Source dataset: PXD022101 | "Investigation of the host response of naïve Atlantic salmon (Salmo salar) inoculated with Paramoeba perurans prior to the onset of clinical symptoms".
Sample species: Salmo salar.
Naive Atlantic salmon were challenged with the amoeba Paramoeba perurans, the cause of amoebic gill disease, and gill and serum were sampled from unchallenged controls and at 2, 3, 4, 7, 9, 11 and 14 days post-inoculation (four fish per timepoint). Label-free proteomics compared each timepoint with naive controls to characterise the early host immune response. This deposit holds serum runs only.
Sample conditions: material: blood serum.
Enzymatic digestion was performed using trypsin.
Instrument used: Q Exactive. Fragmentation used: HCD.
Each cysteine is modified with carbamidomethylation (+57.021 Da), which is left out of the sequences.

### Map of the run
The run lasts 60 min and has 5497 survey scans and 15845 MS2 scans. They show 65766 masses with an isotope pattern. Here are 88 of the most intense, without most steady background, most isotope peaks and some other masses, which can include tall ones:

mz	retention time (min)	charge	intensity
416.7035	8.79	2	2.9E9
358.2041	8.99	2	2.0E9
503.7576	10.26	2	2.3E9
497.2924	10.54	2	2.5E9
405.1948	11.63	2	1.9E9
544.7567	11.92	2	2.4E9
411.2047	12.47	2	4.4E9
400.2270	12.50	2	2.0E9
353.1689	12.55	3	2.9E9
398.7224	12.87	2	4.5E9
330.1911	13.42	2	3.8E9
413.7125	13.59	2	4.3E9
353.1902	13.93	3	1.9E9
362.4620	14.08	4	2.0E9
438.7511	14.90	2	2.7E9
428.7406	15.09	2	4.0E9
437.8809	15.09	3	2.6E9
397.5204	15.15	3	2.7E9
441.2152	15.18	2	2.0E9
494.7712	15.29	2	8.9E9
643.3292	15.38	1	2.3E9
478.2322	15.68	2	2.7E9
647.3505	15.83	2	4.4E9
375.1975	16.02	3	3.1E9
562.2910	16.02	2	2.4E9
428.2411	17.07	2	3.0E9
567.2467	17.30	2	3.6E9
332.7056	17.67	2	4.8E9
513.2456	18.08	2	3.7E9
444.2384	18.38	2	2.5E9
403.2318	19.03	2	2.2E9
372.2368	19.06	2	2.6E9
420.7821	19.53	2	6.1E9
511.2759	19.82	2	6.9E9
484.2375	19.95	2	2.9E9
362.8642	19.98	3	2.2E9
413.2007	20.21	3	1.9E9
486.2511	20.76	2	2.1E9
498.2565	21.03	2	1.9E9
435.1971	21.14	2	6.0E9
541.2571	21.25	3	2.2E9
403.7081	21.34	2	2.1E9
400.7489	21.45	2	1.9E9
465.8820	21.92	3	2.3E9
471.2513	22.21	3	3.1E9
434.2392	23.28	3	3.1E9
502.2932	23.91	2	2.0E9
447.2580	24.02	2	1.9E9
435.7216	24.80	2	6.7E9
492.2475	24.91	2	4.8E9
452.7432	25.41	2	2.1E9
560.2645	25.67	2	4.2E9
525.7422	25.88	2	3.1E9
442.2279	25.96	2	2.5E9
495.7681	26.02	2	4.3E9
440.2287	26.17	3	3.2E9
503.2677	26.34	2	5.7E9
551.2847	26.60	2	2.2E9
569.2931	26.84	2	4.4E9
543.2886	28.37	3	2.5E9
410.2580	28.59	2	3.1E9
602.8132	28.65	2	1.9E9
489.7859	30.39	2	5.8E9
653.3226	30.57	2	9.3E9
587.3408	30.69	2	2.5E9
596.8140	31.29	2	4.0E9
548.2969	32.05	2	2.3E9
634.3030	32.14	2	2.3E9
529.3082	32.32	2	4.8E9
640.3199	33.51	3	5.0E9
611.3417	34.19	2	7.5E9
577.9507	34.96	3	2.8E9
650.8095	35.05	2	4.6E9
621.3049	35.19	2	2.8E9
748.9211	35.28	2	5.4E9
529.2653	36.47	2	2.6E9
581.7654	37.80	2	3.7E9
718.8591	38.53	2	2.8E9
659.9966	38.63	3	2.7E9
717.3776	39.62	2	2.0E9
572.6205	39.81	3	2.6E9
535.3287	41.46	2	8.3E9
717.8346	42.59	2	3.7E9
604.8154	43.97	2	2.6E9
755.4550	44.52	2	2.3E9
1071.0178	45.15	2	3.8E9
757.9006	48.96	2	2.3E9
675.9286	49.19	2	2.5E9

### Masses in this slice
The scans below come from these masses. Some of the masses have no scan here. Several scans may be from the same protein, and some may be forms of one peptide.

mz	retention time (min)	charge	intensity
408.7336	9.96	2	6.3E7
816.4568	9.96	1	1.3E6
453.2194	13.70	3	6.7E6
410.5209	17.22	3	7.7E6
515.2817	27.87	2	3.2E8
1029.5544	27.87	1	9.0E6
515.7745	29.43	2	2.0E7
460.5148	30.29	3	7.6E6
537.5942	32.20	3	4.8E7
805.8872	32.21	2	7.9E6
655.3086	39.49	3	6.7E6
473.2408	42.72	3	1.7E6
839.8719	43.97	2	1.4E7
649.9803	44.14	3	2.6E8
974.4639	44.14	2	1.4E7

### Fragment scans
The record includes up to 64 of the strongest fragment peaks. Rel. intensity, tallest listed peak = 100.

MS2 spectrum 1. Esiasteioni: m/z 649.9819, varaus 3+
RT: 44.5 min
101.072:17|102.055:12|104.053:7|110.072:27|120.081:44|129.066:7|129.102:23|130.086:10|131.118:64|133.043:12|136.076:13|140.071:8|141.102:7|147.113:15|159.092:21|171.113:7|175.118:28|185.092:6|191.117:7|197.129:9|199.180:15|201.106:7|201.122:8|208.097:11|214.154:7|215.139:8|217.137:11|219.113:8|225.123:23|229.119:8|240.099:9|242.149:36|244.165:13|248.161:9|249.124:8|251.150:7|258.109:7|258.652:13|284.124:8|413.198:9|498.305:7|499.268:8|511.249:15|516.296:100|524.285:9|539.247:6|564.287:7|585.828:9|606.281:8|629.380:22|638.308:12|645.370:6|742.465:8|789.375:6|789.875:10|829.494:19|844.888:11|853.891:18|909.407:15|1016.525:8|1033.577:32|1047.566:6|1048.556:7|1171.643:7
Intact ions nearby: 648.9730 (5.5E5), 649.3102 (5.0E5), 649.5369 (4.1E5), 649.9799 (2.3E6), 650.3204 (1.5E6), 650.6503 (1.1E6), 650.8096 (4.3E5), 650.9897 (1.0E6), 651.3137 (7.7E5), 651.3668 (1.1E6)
Putative IDs:
1. LQECCSHGFSLIPMLR (prob. 99%)
Protein: Complement C4 (LOC106573398, A0ABM3EVL7)
Peak annotations:
101.072:17 (imm Q)|102.055:12 (imm E)|104.053:7 (imm M)|110.072:27 (imm H)|120.081:44 (imm F)|129.066:7 (unknown)|129.102:23 (unknown)|130.086:10 (unknown)|131.118:64 (unknown)|133.043:12 (imm C(cam))|136.076:13 (unknown)|140.071:8 (unknown)|141.102:7 (unknown)|147.113:15 (unknown)|159.092:21 (unknown)|171.113:7 (unknown)|175.118:28 (y1)|185.092:6 (unknown)|191.117:7 (unknown)|197.129:9 (unknown)|199.180:15 (unknown)|201.106:7 (unknown)|201.122:8 (internal SL)|208.097:11 (unknown)|214.154:7 (a2)|215.139:8 (unknown)|217.137:11 (unknown)|219.113:8 (unknown)|225.123:23 (b2-NH3)|229.119:8 (unknown)|240.099:9 (internal QE-H2O)|242.149:36 (b2)|244.165:13 (unknown)|248.161:9 (unknown)|249.124:8 (unknown)|251.150:7 (unknown)|258.109:7 (internal QE)|258.652:13 (y4++)|284.124:8 (unknown)|413.198:9 (unknown)|498.305:7 (unknown)|499.268:8 (y4-NH3)|511.249:15 (unknown)|516.296:100 (y4)|524.285:9 (unknown)|539.247:6 (unknown)|564.287:7 (unknown)|585.828:9 (y10++)|606.281:8 (unknown)|629.380:22 (y5)|638.308:12 (unknown)|645.370:6 (unknown)|742.465:8 (y6)|789.375:6 (y13++)|789.875:10 (y13++ isotope)|829.494:19 (y7)|844.888:11 (y14-H2O++)|853.891:18 (y14++)|909.407:15 (y15-NH3++)|1016.525:8 (unknown)|1033.577:32 (y9)|1047.566:6 (unknown)|1048.556:7 (unknown)|1171.643:7 (unknown)

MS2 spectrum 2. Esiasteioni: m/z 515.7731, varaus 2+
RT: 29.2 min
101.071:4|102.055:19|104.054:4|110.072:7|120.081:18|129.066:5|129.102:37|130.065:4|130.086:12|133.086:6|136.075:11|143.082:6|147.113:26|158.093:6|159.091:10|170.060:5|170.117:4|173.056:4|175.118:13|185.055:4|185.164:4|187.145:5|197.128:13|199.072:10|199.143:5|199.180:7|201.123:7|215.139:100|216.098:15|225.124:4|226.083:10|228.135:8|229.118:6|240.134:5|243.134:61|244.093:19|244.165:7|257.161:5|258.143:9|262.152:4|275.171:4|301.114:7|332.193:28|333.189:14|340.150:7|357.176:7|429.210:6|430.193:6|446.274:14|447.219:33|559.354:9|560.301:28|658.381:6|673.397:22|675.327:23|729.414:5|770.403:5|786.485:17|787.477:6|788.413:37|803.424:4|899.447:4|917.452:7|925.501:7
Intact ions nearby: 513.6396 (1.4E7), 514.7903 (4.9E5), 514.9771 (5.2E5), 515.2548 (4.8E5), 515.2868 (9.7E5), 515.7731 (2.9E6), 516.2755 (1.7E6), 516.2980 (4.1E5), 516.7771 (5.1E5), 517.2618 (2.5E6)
Putative IDs:
1. LEIDLN(+0.98)GQK (prob. 99%)
Protein: Complement C4 (LOC106573398, A0ABM3EVL7)
Peak annotations:
101.071:4 (imm Q)|102.055:19 (imm E)|104.054:4 (unknown)|110.072:7 (unknown)|120.081:18 (unknown)|129.066:5 (unknown)|129.102:37 (y1-H2O)|130.065:4 (unknown)|130.086:12 (y1-NH3)|133.086:6 (unknown)|136.075:11 (unknown)|143.082:6 (unknown)|147.113:26 (y1)|158.093:6 (unknown)|159.091:10 (unknown)|170.060:5 (unknown)|170.117:4 (unknown)|173.056:4 (internal N(+0.98)G)|175.118:13 (unknown)|185.055:4 (unknown)|185.164:4 (unknown)|187.145:5 (unknown)|197.128:13 (unknown)|199.072:10 (unknown)|199.143:5 (unknown)|199.180:7 (unknown)|201.123:7 (internal ID-CO)|215.139:100 (a2)|216.098:15 (unknown)|225.124:4 (b2-H2O)|226.083:10 (unknown)|228.135:8 (unknown)|229.118:6 (internal ID)|240.134:5 (unknown)|243.134:61 (b2)|244.093:19 (unknown)|244.165:7 (unknown)|257.161:5 (y2-H2O)|258.143:9 (y2-NH3)|262.152:4 (unknown)|275.171:4 (y2)|301.114:7 (internal N(+0.98)GQ)|332.193:28 (y3)|333.189:14 (unknown)|340.150:7 (unknown)|357.176:7 (unknown)|429.210:6 (y4-H2O)|430.193:6 (y4-NH3)|446.274:14 (unknown)|447.219:33 (y4)|559.354:9 (unknown)|560.301:28 (y5)|658.381:6 (unknown)|673.397:22 (unknown)|675.327:23 (y6)|729.414:5 (unknown)|770.403:5 (y7-H2O)|786.485:17 (unknown)|787.477:6 (unknown)|788.413:37 (y7)|803.424:4 (unknown)|899.447:4 (y8-H2O)|917.452:7 (y8)|925.501:7 (unknown)

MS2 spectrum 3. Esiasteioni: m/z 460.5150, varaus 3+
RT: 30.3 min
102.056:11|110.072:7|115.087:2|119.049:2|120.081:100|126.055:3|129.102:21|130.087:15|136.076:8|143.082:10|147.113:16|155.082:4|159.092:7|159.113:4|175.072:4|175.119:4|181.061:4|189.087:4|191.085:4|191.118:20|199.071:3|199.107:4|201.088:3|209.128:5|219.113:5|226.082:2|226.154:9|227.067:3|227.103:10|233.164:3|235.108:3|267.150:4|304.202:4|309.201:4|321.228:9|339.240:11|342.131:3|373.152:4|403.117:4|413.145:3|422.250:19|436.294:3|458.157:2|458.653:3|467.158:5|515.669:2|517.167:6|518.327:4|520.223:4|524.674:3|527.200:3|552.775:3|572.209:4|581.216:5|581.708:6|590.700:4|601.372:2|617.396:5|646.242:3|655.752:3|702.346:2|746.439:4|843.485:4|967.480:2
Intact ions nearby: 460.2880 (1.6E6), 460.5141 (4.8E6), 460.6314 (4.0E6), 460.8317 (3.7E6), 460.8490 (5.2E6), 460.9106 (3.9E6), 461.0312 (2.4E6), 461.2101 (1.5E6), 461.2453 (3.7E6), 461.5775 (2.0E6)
Putative IDs:
1. AFLDCCIEGEK + a calcium ion in place of two protons (+37.947 Da) (site open) (prob. 40%)
2. something unlisted (prob. 60%)
Protein: Complement C4 (LOC106573398, A0ABM3EVL7), if the peptide is right
Peak annotations:
102.056:11 (imm E)|110.072:7 (unknown)|115.087:2 (unknown)|119.049:2 (unknown)|120.081:100 (imm F)|126.055:3 (unknown)|129.102:21 (y1-H2O)|130.087:15 (y1-NH3)|136.076:8 (unknown)|143.082:10 (unknown)|147.113:16 (y1)|155.082:4 (unknown)|159.092:7 (unknown)|159.113:4 (unknown)|175.072:4 (unknown)|175.119:4 (unknown)|181.061:4 (unknown)|189.087:4 (unknown)|191.085:4 (unknown)|191.118:20 (a2)|199.071:3 (unknown)|199.107:4 (unknown)|201.088:3 (unknown)|209.128:5 (unknown)|219.113:5 (b2)|226.082:2 (unknown)|226.154:9 (unknown)|227.067:3 (unknown)|227.103:10 (unknown)|233.164:3 (unknown)|235.108:3 (unknown)|267.150:4 (unknown)|304.202:4 (a3)|309.201:4 (unknown)|321.228:9 (unknown)|339.240:11 (unknown)|342.131:3 (unknown)|373.152:4 (unknown)|403.117:4 (unknown)|413.145:3 (unknown)|422.250:19 (unknown)|436.294:3 (unknown)|458.157:2 (y7-H2O++)|458.653:3 (unknown)|467.158:5 (y7++)|515.669:2 (y8-H2O++)|517.167:6 (unknown)|518.327:4 (unknown)|520.223:4 (unknown)|524.674:3 (y8++)|527.200:3 (unknown)|552.775:3 (unknown)|572.209:4 (y9-H2O++)|581.216:5 (y9++)|581.708:6 (unknown)|590.700:4 (unknown)|601.372:2 (unknown)|617.396:5 (unknown)|646.242:3 (y10-NH3++)|655.752:3 (unknown)|702.346:2 (unknown)|746.439:4 (unknown)|843.485:4 (unknown)|967.480:2 (unknown)

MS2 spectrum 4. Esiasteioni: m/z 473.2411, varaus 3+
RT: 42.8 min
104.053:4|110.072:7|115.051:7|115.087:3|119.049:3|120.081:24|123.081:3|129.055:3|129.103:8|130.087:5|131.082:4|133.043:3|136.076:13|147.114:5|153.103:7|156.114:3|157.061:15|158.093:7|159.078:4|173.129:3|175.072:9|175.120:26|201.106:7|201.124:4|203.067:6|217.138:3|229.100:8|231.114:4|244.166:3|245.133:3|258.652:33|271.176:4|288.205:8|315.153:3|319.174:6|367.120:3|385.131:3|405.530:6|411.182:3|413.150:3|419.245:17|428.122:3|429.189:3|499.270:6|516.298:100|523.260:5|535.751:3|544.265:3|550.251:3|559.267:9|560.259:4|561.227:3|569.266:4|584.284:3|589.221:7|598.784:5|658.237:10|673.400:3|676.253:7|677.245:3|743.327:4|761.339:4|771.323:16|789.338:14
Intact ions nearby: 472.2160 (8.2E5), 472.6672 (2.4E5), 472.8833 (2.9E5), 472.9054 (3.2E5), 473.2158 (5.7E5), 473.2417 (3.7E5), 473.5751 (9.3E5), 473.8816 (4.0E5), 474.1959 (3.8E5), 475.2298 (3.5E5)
Against scan 1, the neutral mass is about 530.22 Da lighter. The peaks in common include that scan's y1, y4 and y4++.
Putative IDs:
1. CSHGFSLIPMLR (prob. 99%)
Protein: Complement C4 (LOC106573398, A0ABM3EVL7)
Peak annotations:
104.053:4 (imm M)|110.072:7 (imm H)|115.051:7 (unknown)|115.087:3 (unknown)|119.049:3 (unknown)|120.081:24 (imm F)|123.081:3 (unknown)|129.055:3 (unknown)|129.103:8 (unknown)|130.087:5 (unknown)|131.082:4 (unknown)|133.043:3 (a1)|136.076:13 (unknown)|147.114:5 (unknown)|153.103:7 (unknown)|156.114:3 (unknown)|157.061:15 (unknown)|158.093:7 (y1-NH3)|159.078:4 (unknown)|173.129:3 (internal SL-CO)|175.072:9 (unknown)|175.120:26 (y1)|201.106:7 (internal PM-CO)|201.124:4 (internal SL)|203.067:6 (unknown)|217.138:3 (internal ML-CO)|229.100:8 (internal PM)|231.114:4 (unknown)|244.166:3 (unknown)|245.133:3 (internal ML)|258.652:33 (y4++)|271.176:4 (y2-NH3)|288.205:8 (y2)|315.153:3 (unknown)|319.174:6 (unknown)|367.120:3 (b3-H2O)|385.131:3 (b3)|405.530:6 (unknown)|411.182:3 (unknown)|413.150:3 (unknown)|419.245:17 (y3)|428.122:3 (unknown)|429.189:3 (internal SHGF)|499.270:6 (y4-NH3)|516.298:100 (y4)|523.260:5 (unknown)|535.751:3 (unknown)|544.265:3 (unknown)|550.251:3 (unknown)|559.267:9 (unknown)|560.259:4 (unknown)|561.227:3 (a5)|569.266:4 (unknown)|584.284:3 (unknown)|589.221:7 (b5)|598.784:5 (unknown)|658.237:10 (b6-H2O)|673.400:3 (unknown)|676.253:7 (b6)|677.245:3 (unknown)|743.327:4 (unknown)|761.339:4 (a7)|771.323:16 (b7-H2O)|789.338:14 (b7)

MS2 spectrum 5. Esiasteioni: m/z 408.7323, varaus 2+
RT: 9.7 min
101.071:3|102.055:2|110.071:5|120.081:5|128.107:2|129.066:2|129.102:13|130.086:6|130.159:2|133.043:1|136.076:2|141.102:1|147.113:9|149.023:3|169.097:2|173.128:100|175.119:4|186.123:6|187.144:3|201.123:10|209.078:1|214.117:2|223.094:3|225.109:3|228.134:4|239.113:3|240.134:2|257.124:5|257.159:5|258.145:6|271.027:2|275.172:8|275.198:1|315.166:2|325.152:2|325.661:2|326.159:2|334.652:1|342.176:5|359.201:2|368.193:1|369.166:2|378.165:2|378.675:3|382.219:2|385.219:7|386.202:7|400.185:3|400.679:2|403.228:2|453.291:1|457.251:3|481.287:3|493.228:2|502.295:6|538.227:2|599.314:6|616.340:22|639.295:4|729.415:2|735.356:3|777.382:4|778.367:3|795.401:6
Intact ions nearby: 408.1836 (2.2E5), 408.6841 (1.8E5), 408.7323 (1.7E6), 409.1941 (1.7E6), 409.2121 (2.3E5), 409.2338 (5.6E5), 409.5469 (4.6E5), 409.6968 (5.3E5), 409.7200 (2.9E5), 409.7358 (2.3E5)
Putative IDs:
1. SLNVQQK (prob. 99%)
Protein: Complement C4 (LOC106573398, A0ABM3EVL7)
Peak annotations:
101.071:3 (imm Q)|102.055:2 (unknown)|110.071:5 (unknown)|120.081:5 (unknown)|128.107:2 (unknown)|129.066:2 (unknown)|129.102:13 (y1-H2O)|130.086:6 (y1-NH3)|130.159:2 (unknown)|133.043:1 (unknown)|136.076:2 (unknown)|141.102:1 (unknown)|147.113:9 (y1)|149.023:3 (unknown)|169.097:2 (unknown)|173.128:100 (a2)|175.119:4 (unknown)|186.123:6 (internal NV-CO)|187.144:3 (unknown)|201.123:10 (b2)|209.078:1 (unknown)|214.117:2 (internal NV)|223.094:3 (unknown)|225.109:3 (unknown)|228.134:4 (internal LN)|239.113:3 (unknown)|240.134:2 (unknown)|257.124:5 (internal QQ)|257.159:5 (y2-H2O)|258.145:6 (y2-NH3)|271.027:2 (unknown)|275.172:8 (y2)|275.198:1 (unknown)|315.166:2 (b3)|325.152:2 (unknown)|325.661:2 (unknown)|326.159:2 (unknown)|334.652:1 (unknown)|342.176:5 (internal NVQ)|359.201:2 (unknown)|368.193:1 (unknown)|369.166:2 (unknown)|378.165:2 (unknown)|378.675:3 (unknown)|382.219:2 (unknown)|385.219:7 (y3-H2O)|386.202:7 (y3-NH3)|400.185:3 (unknown)|400.679:2 (unknown)|403.228:2 (y3)|453.291:1 (unknown)|457.251:3 (unknown)|481.287:3 (unknown)|493.228:2 (unknown)|502.295:6 (y4)|538.227:2 (unknown)|599.314:6 (y5-NH3)|616.340:22 (y5)|639.295:4 (unknown)|729.415:2 (y6)|735.356:3 (unknown)|777.382:4 (unknown)|778.367:3 (unknown)|795.401:6 (unknown)

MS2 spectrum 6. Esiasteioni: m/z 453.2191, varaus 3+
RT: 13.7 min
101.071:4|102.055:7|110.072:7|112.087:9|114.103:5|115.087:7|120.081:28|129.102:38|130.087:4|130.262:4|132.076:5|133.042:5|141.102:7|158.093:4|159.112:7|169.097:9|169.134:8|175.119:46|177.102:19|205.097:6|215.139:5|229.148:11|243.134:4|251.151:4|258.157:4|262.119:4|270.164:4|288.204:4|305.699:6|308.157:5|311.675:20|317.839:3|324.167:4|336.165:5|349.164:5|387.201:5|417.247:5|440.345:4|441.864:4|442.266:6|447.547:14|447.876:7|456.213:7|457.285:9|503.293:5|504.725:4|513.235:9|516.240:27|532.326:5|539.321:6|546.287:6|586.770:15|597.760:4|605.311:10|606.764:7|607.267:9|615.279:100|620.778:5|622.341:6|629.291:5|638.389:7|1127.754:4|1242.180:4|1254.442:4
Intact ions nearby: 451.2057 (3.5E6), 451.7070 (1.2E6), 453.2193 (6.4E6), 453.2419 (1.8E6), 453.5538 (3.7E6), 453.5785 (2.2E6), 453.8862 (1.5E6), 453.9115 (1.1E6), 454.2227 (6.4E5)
Putative IDs:
1. KGFNCESGFRR (prob. 99%)
Protein: Complement C4 (LOC106573398, A0ABM3EVL7)
Peak annotations:
101.071:4 (unknown)|102.055:7 (imm E)|110.072:7 (unknown)|112.087:9 (imm R-NH3)|114.103:5 (unknown)|115.087:7 (unknown)|120.081:28 (imm F)|129.102:38 (unknown)|130.087:4 (unknown)|130.262:4 (unknown)|132.076:5 (unknown)|133.042:5 (imm C(cam))|141.102:7 (unknown)|158.093:4 (y1-NH3)|159.112:7 (unknown)|169.097:9 (b2-NH3)|169.134:8 (unknown)|175.119:46 (y1)|177.102:19 (internal GF-CO)|205.097:6 (internal GF)|215.139:5 (unknown)|229.148:11 (unknown)|243.134:4 (unknown)|251.151:4 (unknown)|258.157:4 (unknown)|262.119:4 (internal FN)|270.164:4 (unknown)|288.204:4 (unknown)|305.699:6 (unknown)|308.157:5 (unknown)|311.675:20 (y5++)|317.839:3 (unknown)|324.167:4 (unknown)|336.165:5 (unknown)|349.164:5 (unknown)|387.201:5 (unknown)|417.247:5 (unknown)|440.345:4 (unknown)|441.864:4 (unknown)|442.266:6 (unknown)|447.547:14 (precursor-NH3+++)|447.876:7 (unknown)|456.213:7 (y7++)|457.285:9 (unknown)|503.293:5 (unknown)|504.725:4 (y8-NH3++)|513.235:9 (y8++)|516.240:27 (unknown)|532.326:5 (unknown)|539.321:6 (unknown)|546.287:6 (unknown)|586.770:15 (y9++)|597.760:4 (unknown)|605.311:10 (y5-NH3)|606.764:7 (y10-NH3++)|607.267:9 (b5)|615.279:100 (y10++)|620.778:5 (unknown)|622.341:6 (y5)|629.291:5 (unknown)|638.389:7 (unknown)|1127.754:4 (unknown)|1242.180:4 (unknown)|1254.442:4 (unknown)

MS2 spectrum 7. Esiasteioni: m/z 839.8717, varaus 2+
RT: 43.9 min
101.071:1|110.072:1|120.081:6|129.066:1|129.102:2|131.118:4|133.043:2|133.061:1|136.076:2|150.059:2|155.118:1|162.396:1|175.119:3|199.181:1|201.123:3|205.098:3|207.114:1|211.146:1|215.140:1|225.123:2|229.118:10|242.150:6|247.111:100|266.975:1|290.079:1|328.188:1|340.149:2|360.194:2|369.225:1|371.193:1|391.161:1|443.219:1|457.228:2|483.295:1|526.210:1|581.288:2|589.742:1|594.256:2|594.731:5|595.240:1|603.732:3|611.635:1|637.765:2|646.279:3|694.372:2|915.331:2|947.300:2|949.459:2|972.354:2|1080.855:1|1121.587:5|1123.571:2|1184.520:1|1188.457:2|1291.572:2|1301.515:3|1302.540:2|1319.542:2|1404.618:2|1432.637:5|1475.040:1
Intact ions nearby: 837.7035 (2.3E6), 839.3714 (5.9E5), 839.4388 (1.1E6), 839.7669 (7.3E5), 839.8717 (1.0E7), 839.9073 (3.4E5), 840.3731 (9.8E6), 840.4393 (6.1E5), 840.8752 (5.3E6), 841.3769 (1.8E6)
Putative IDs:
1. LQECCSHGFSLIPM (prob. 99%)
Protein: Complement C4 (LOC106573398, A0ABM3EVL7)
Peak annotations:
101.071:1 (imm Q)|110.072:1 (imm H)|120.081:6 (imm F)|129.066:1 (unknown)|129.102:2 (unknown)|131.118:4 (unknown)|133.043:2 (imm C(cam))|133.061:1 (unknown)|136.076:2 (unknown)|150.059:2 (y1)|155.118:1 (unknown)|162.396:1 (unknown)|175.119:3 (unknown)|199.181:1 (unknown)|201.123:3 (internal SL)|205.098:3 (internal GF)|207.114:1 (unknown)|211.146:1 (internal IP)|215.140:1 (unknown)|225.123:2 (b2-NH3)|229.118:10 (unknown)|242.150:6 (b2)|247.111:100 (y2)|266.975:1 (unknown)|290.079:1 (internal EC)|328.188:1 (unknown)|340.149:2 (unknown)|360.194:2 (y3)|369.225:1 (unknown)|371.193:1 (b3)|391.161:1 (unknown)|443.219:1 (unknown)|457.228:2 (unknown)|483.295:1 (unknown)|526.210:1 (unknown)|581.288:2 (unknown)|589.742:1 (unknown)|594.256:2 (unknown)|594.731:5 (b10-H2O++)|595.240:1 (unknown)|603.732:3 (b10++)|611.635:1 (unknown)|637.765:2 (unknown)|646.279:3 (unknown)|694.372:2 (unknown)|915.331:2 (b7)|947.300:2 (unknown)|949.459:2 (unknown)|972.354:2 (b8)|1080.855:1 (unknown)|1121.587:5 (unknown)|1123.571:2 (unknown)|1184.520:1 (unknown)|1188.457:2 (b10-H2O)|1291.572:2 (unknown)|1301.515:3 (b11-H2O)|1302.540:2 (b11-NH3)|1319.542:2 (b11)|1404.618:2 (unknown)|1432.637:5 (b12)|1475.040:1 (unknown)

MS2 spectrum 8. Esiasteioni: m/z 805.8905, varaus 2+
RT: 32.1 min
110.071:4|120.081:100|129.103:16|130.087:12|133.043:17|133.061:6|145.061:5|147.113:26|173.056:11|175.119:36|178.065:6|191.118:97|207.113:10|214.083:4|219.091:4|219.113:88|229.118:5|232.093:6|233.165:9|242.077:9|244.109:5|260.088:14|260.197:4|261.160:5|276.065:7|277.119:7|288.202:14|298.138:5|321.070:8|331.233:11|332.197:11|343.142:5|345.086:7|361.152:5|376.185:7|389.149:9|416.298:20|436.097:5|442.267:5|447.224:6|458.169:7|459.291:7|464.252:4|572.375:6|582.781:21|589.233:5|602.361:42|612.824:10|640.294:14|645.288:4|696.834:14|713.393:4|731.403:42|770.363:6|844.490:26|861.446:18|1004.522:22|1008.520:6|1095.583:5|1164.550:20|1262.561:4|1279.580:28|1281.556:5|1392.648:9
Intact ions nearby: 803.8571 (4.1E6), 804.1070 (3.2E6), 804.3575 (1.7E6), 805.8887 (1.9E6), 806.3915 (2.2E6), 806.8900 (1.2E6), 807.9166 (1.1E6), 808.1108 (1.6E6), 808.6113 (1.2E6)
Putative IDs:
1. AFLDCCIEGEKLR (prob. 99%)
Protein: Complement C4 (LOC106573398, A0ABM3EVL7)
Peak annotations:
110.071:4 (unknown)|120.081:100 (imm F)|129.103:16 (unknown)|130.087:12 (unknown)|133.043:17 (imm C(cam))|133.061:6 (unknown)|145.061:5 (unknown)|147.113:26 (unknown)|173.056:11 (unknown)|175.119:36 (y1)|178.065:6 (unknown)|191.118:97 (a2)|207.113:10 (unknown)|214.083:4 (unknown)|219.091:4 (unknown)|219.113:88 (b2)|229.118:5 (internal LD)|232.093:6 (unknown)|233.165:9 (internal FL-CO)|242.077:9 (unknown)|244.109:5 (unknown)|260.088:14 (unknown)|260.197:4 (unknown)|261.160:5 (internal FL)|276.065:7 (internal DC)|277.119:7 (unknown)|288.202:14 (y2)|298.138:5 (unknown)|321.070:8 (internal CC)|331.233:11 (unknown)|332.197:11 (b3)|343.142:5 (unknown)|345.086:7 (unknown)|361.152:5 (unknown)|376.185:7 (internal FLD)|389.149:9 (internal LDC)|416.298:20 (y3)|436.097:5 (internal DCC)|442.267:5 (unknown)|447.224:6 (b4)|458.169:7 (unknown)|459.291:7 (unknown)|464.252:4 (unknown)|572.375:6 (unknown)|582.781:21 (y9++)|589.233:5 (unknown)|602.361:42 (y5)|612.824:10 (unknown)|640.294:14 (y10++)|645.288:4 (unknown)|696.834:14 (y11++)|713.393:4 (y6-H2O)|731.403:42 (y6)|770.363:6 (y12++)|844.490:26 (y7)|861.446:18 (unknown)|1004.522:22 (y8)|1008.520:6 (unknown)|1095.583:5 (unknown)|1164.550:20 (y9)|1262.561:4 (y10-NH3)|1279.580:28 (y10)|1281.556:5 (unknown)|1392.648:9 (y11)

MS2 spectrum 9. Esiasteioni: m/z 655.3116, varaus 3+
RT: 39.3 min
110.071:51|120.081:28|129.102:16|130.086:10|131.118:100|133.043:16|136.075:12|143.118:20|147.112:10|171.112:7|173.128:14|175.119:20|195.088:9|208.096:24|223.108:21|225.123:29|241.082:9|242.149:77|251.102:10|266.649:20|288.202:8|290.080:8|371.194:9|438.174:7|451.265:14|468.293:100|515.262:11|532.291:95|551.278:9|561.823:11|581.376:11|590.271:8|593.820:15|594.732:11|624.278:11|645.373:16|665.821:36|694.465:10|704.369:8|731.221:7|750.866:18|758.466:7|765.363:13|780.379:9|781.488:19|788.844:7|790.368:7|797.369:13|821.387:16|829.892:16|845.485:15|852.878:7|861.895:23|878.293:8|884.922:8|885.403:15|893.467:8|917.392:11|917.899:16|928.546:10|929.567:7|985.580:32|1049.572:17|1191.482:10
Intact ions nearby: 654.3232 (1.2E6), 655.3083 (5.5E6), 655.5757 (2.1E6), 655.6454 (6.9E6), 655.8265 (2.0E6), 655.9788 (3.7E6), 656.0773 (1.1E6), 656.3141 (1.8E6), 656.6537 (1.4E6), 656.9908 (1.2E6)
Compared with scan 1, this peptide measures about 15.99 Da heavier. Shared peaks include that scan's b2 and y1. Shifted by that mass, divided by the ion's charge: scan 1's y4 to 532.291, y4++ to 266.649, y5 to 645.373, y6 to 758.466, y7 to 845.485.
Putative IDs:
1. LQECCSHGFSLIPM(+15.99)LR (prob. 99%)
Protein: Complement C4 (LOC106573398, A0ABM3EVL7)
Peak annotations:
110.071:51 (imm H)|120.081:28 (imm F)|129.102:16 (unknown)|130.086:10 (unknown)|131.118:100 (unknown)|133.043:16 (imm C(cam))|136.075:12 (unknown)|143.118:20 (unknown)|147.112:10 (unknown)|171.112:7 (unknown)|173.128:14 (unknown)|175.119:20 (y1)|195.088:9 (internal HG)|208.096:24 (unknown)|223.108:21 (unknown)|225.123:29 (b2-NH3)|241.082:9 (unknown)|242.149:77 (b2)|251.102:10 (unknown)|266.649:20 (y4++)|288.202:8 (y2)|290.080:8 (internal EC)|371.194:9 (b3)|438.174:7 (unknown)|451.265:14 (unknown)|468.293:100 (y4-CH4SO)|515.262:11 (y4-NH3)|532.291:95 (y4)|551.278:9 (unknown)|561.823:11 (y10-CH4SO++)|581.376:11 (y5-CH4SO)|590.271:8 (unknown)|593.820:15 (y10++)|594.732:11 (b10-H2O++)|624.278:11 (unknown)|645.373:16 (y5)|665.821:36 (unknown)|694.465:10 (y6-CH4SO)|704.369:8 (unknown)|731.221:7 (unknown)|750.866:18 (unknown)|758.466:7 (y6)|765.363:13 (unknown)|780.379:9 (unknown)|781.488:19 (y7-CH4SO)|788.844:7 (unknown)|790.368:7 (unknown)|797.369:13 (y13++)|821.387:16 (unknown)|829.892:16 (y14-CH4SO++)|845.485:15 (y7)|852.878:7 (y14-H2O++)|861.895:23 (y14++)|878.293:8 (unknown)|884.922:8 (unknown)|885.403:15 (unknown)|893.467:8 (unknown)|917.392:11 (unknown)|917.899:16 (unknown)|928.546:10 (unknown)|929.567:7 (unknown)|985.580:32 (y9-CH4SO)|1049.572:17 (y9)|1191.482:10 (unknown)
Likely co-fragmented peptide: VGISGNFDTNIGIGGDAHIRPGYCK [z=4] - 147.112: y1, 624.278: y5, 780.379: y6, 790.368: b8, 893.467: y7

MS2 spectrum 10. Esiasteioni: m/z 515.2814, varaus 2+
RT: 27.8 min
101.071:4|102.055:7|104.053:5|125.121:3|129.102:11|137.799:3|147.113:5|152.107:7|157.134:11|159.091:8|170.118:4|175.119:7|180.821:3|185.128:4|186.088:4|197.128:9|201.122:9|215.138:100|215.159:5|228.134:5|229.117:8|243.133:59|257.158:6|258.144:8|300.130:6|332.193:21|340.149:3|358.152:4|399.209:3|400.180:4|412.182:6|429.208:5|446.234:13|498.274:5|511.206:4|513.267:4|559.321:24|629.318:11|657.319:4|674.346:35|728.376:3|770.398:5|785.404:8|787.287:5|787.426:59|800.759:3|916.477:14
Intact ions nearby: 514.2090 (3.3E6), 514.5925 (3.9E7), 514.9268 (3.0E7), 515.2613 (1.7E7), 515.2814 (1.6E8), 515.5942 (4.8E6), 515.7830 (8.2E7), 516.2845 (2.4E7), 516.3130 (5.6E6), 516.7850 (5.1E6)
Against scan 2, this peptide measures about 0.98 Da lighter. Recurring here: scan 2's b2, y1 and y3. Moved by the same mass: that scan's y4 to 446.234, y5 to 559.321, y6 to 674.346, y7 to 787.426, y8 to 916.477.
Putative IDs:
1. LEIDLNGQK (prob. 99%)
Protein: Complement C4 (LOC106573398, A0ABM3EVL7)
Peak annotations:
101.071:4 (imm Q)|102.055:7 (imm E)|104.053:5 (unknown)|125.121:3 (unknown)|129.102:11 (y1-H2O)|137.799:3 (unknown)|147.113:5 (y1)|152.107:7 (unknown)|157.134:11 (unknown)|159.091:8 (unknown)|170.118:4 (unknown)|175.119:7 (unknown)|180.821:3 (unknown)|185.128:4 (unknown)|186.088:4 (internal GQ)|197.128:9 (unknown)|201.122:9 (internal ID-CO)|215.138:100 (a2)|215.159:5 (unknown)|228.134:5 (internal LN)|229.117:8 (internal ID)|243.133:59 (b2)|257.158:6 (y2-H2O)|258.144:8 (y2-NH3)|300.130:6 (internal NGQ)|332.193:21 (y3)|340.149:3 (unknown)|358.152:4 (unknown)|399.209:3 (unknown)|400.180:4 (internal DLNG)|412.182:6 (unknown)|429.208:5 (y4-NH3)|446.234:13 (y4)|498.274:5 (unknown)|511.206:4 (unknown)|513.267:4 (unknown)|559.321:24 (y5)|629.318:11 (unknown)|657.319:4 (y6-NH3)|674.346:35 (y6)|728.376:3 (unknown)|770.398:5 (y7-NH3)|785.404:8 (unknown)|787.287:5 (unknown)|787.426:59 (y7)|800.759:3 (unknown)|916.477:14 (y8)

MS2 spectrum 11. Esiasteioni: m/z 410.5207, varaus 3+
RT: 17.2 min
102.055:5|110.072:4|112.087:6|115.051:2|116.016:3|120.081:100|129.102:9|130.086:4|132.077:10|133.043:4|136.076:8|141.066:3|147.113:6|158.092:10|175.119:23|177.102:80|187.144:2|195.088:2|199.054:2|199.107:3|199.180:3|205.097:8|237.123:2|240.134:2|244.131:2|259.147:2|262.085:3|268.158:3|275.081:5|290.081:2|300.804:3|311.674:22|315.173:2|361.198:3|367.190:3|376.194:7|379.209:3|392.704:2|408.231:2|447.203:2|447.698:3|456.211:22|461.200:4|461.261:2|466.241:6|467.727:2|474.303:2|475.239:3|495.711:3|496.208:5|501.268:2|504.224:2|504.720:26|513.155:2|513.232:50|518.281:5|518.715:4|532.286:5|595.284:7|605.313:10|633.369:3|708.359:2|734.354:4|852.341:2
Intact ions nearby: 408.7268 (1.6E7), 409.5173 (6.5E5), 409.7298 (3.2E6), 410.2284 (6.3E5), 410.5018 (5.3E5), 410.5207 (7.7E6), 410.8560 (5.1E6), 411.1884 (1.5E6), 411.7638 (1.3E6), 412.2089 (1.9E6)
Relative to scan 6, the neutral mass is about 128.10 Da lighter. The peaks in common include scan 6's y1, y5++, y7++ and y8++.
Putative IDs:
1. GFNCESGFRR (prob. 99%)
Protein: Complement C4 (LOC106573398, A0ABM3EVL7)
Peak annotations:
102.055:5 (imm E)|110.072:4 (unknown)|112.087:6 (imm R-NH3)|115.051:2 (unknown)|116.016:3 (unknown)|120.081:100 (imm F)|129.102:9 (unknown)|130.086:4 (unknown)|132.077:10 (unknown)|133.043:4 (imm C(cam))|136.076:8 (unknown)|141.066:3 (unknown)|147.113:6 (unknown)|158.092:10 (y1-NH3)|175.119:23 (y1)|177.102:80 (a2)|187.144:2 (unknown)|195.088:2 (unknown)|199.054:2 (unknown)|199.107:3 (unknown)|199.180:3 (unknown)|205.097:8 (b2)|237.123:2 (unknown)|240.134:2 (unknown)|244.131:2 (unknown)|259.147:2 (unknown)|262.085:3 (internal CE-CO)|268.158:3 (y4++)|275.081:5 (internal NC)|290.081:2 (internal CE)|300.804:3 (unknown)|311.674:22 (y5++)|315.173:2 (unknown)|361.198:3 (internal GFR)|367.190:3 (y6-H2O++)|376.194:7 (y6++)|379.209:3 (unknown)|392.704:2 (unknown)|408.231:2 (unknown)|447.203:2 (y7-H2O++)|447.698:3 (y7-NH3++)|456.211:22 (y7++)|461.200:4 (unknown)|461.261:2 (y3-NH3)|466.241:6 (unknown)|467.727:2 (unknown)|474.303:2 (unknown)|475.239:3 (unknown)|495.711:3 (unknown)|496.208:5 (unknown)|501.268:2 (unknown)|504.224:2 (y8-H2O++)|504.720:26 (y8-NH3++)|513.155:2 (unknown)|513.232:50 (y8++)|518.281:5 (y4-NH3)|518.715:4 (unknown)|532.286:5 (unknown)|595.284:7 (unknown)|605.313:10 (y5-NH3)|633.369:3 (unknown)|708.359:2 (unknown)|734.354:4 (y6-NH3)|852.341:2 (unknown)

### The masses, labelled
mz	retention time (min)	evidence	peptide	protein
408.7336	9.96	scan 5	SLNVQQK	Complement C4 (A0ABM3EVL7)
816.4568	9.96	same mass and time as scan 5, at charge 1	SLNVQQK	Complement C4 (A0ABM3EVL7)
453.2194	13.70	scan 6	KGFNCESGFRR	Complement C4 (A0ABM3EVL7)
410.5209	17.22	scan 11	GFNCESGFRR	Complement C4 (A0ABM3EVL7)
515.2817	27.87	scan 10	LEIDLNGQK	Complement C4 (A0ABM3EVL7)
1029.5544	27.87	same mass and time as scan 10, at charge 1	LEIDLNGQK	Complement C4 (A0ABM3EVL7)
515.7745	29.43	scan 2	LEIDLN(+0.98)GQK	Complement C4 (A0ABM3EVL7)
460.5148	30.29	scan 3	AFLDCCIEGEK, carrying a calcium ion in place of two protons (+37.947 Da) at an undetermined site (only a guess)	Complement C4 (A0ABM3EVL7), if the peptide is right
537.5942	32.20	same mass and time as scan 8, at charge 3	AFLDCCIEGEKLR	Complement C4 (A0ABM3EVL7)
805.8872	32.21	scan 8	AFLDCCIEGEKLR	Complement C4 (A0ABM3EVL7)
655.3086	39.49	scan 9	LQECCSHGFSLIPM(+15.99)LR	Complement C4 (A0ABM3EVL7)
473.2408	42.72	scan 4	CSHGFSLIPMLR	Complement C4 (A0ABM3EVL7)
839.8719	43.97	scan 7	LQECCSHGFSLIPM	Complement C4 (A0ABM3EVL7)
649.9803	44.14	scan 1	LQECCSHGFSLIPMLR	Complement C4 (A0ABM3EVL7)
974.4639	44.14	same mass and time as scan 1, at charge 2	LQECCSHGFSLIPMLR	Complement C4 (A0ABM3EVL7)

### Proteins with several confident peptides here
- Scans 1, 2, 4, 5, 6, 7, 8, 9, 10 and 11: 8 peptides of Complement C4 (LOC106573398, A0ABM3EVL7). These scans cover residues 570-578, 646-656, 660-666, 679-694 and 715-727 of its 1724 residues. Scan 3 may belong here too.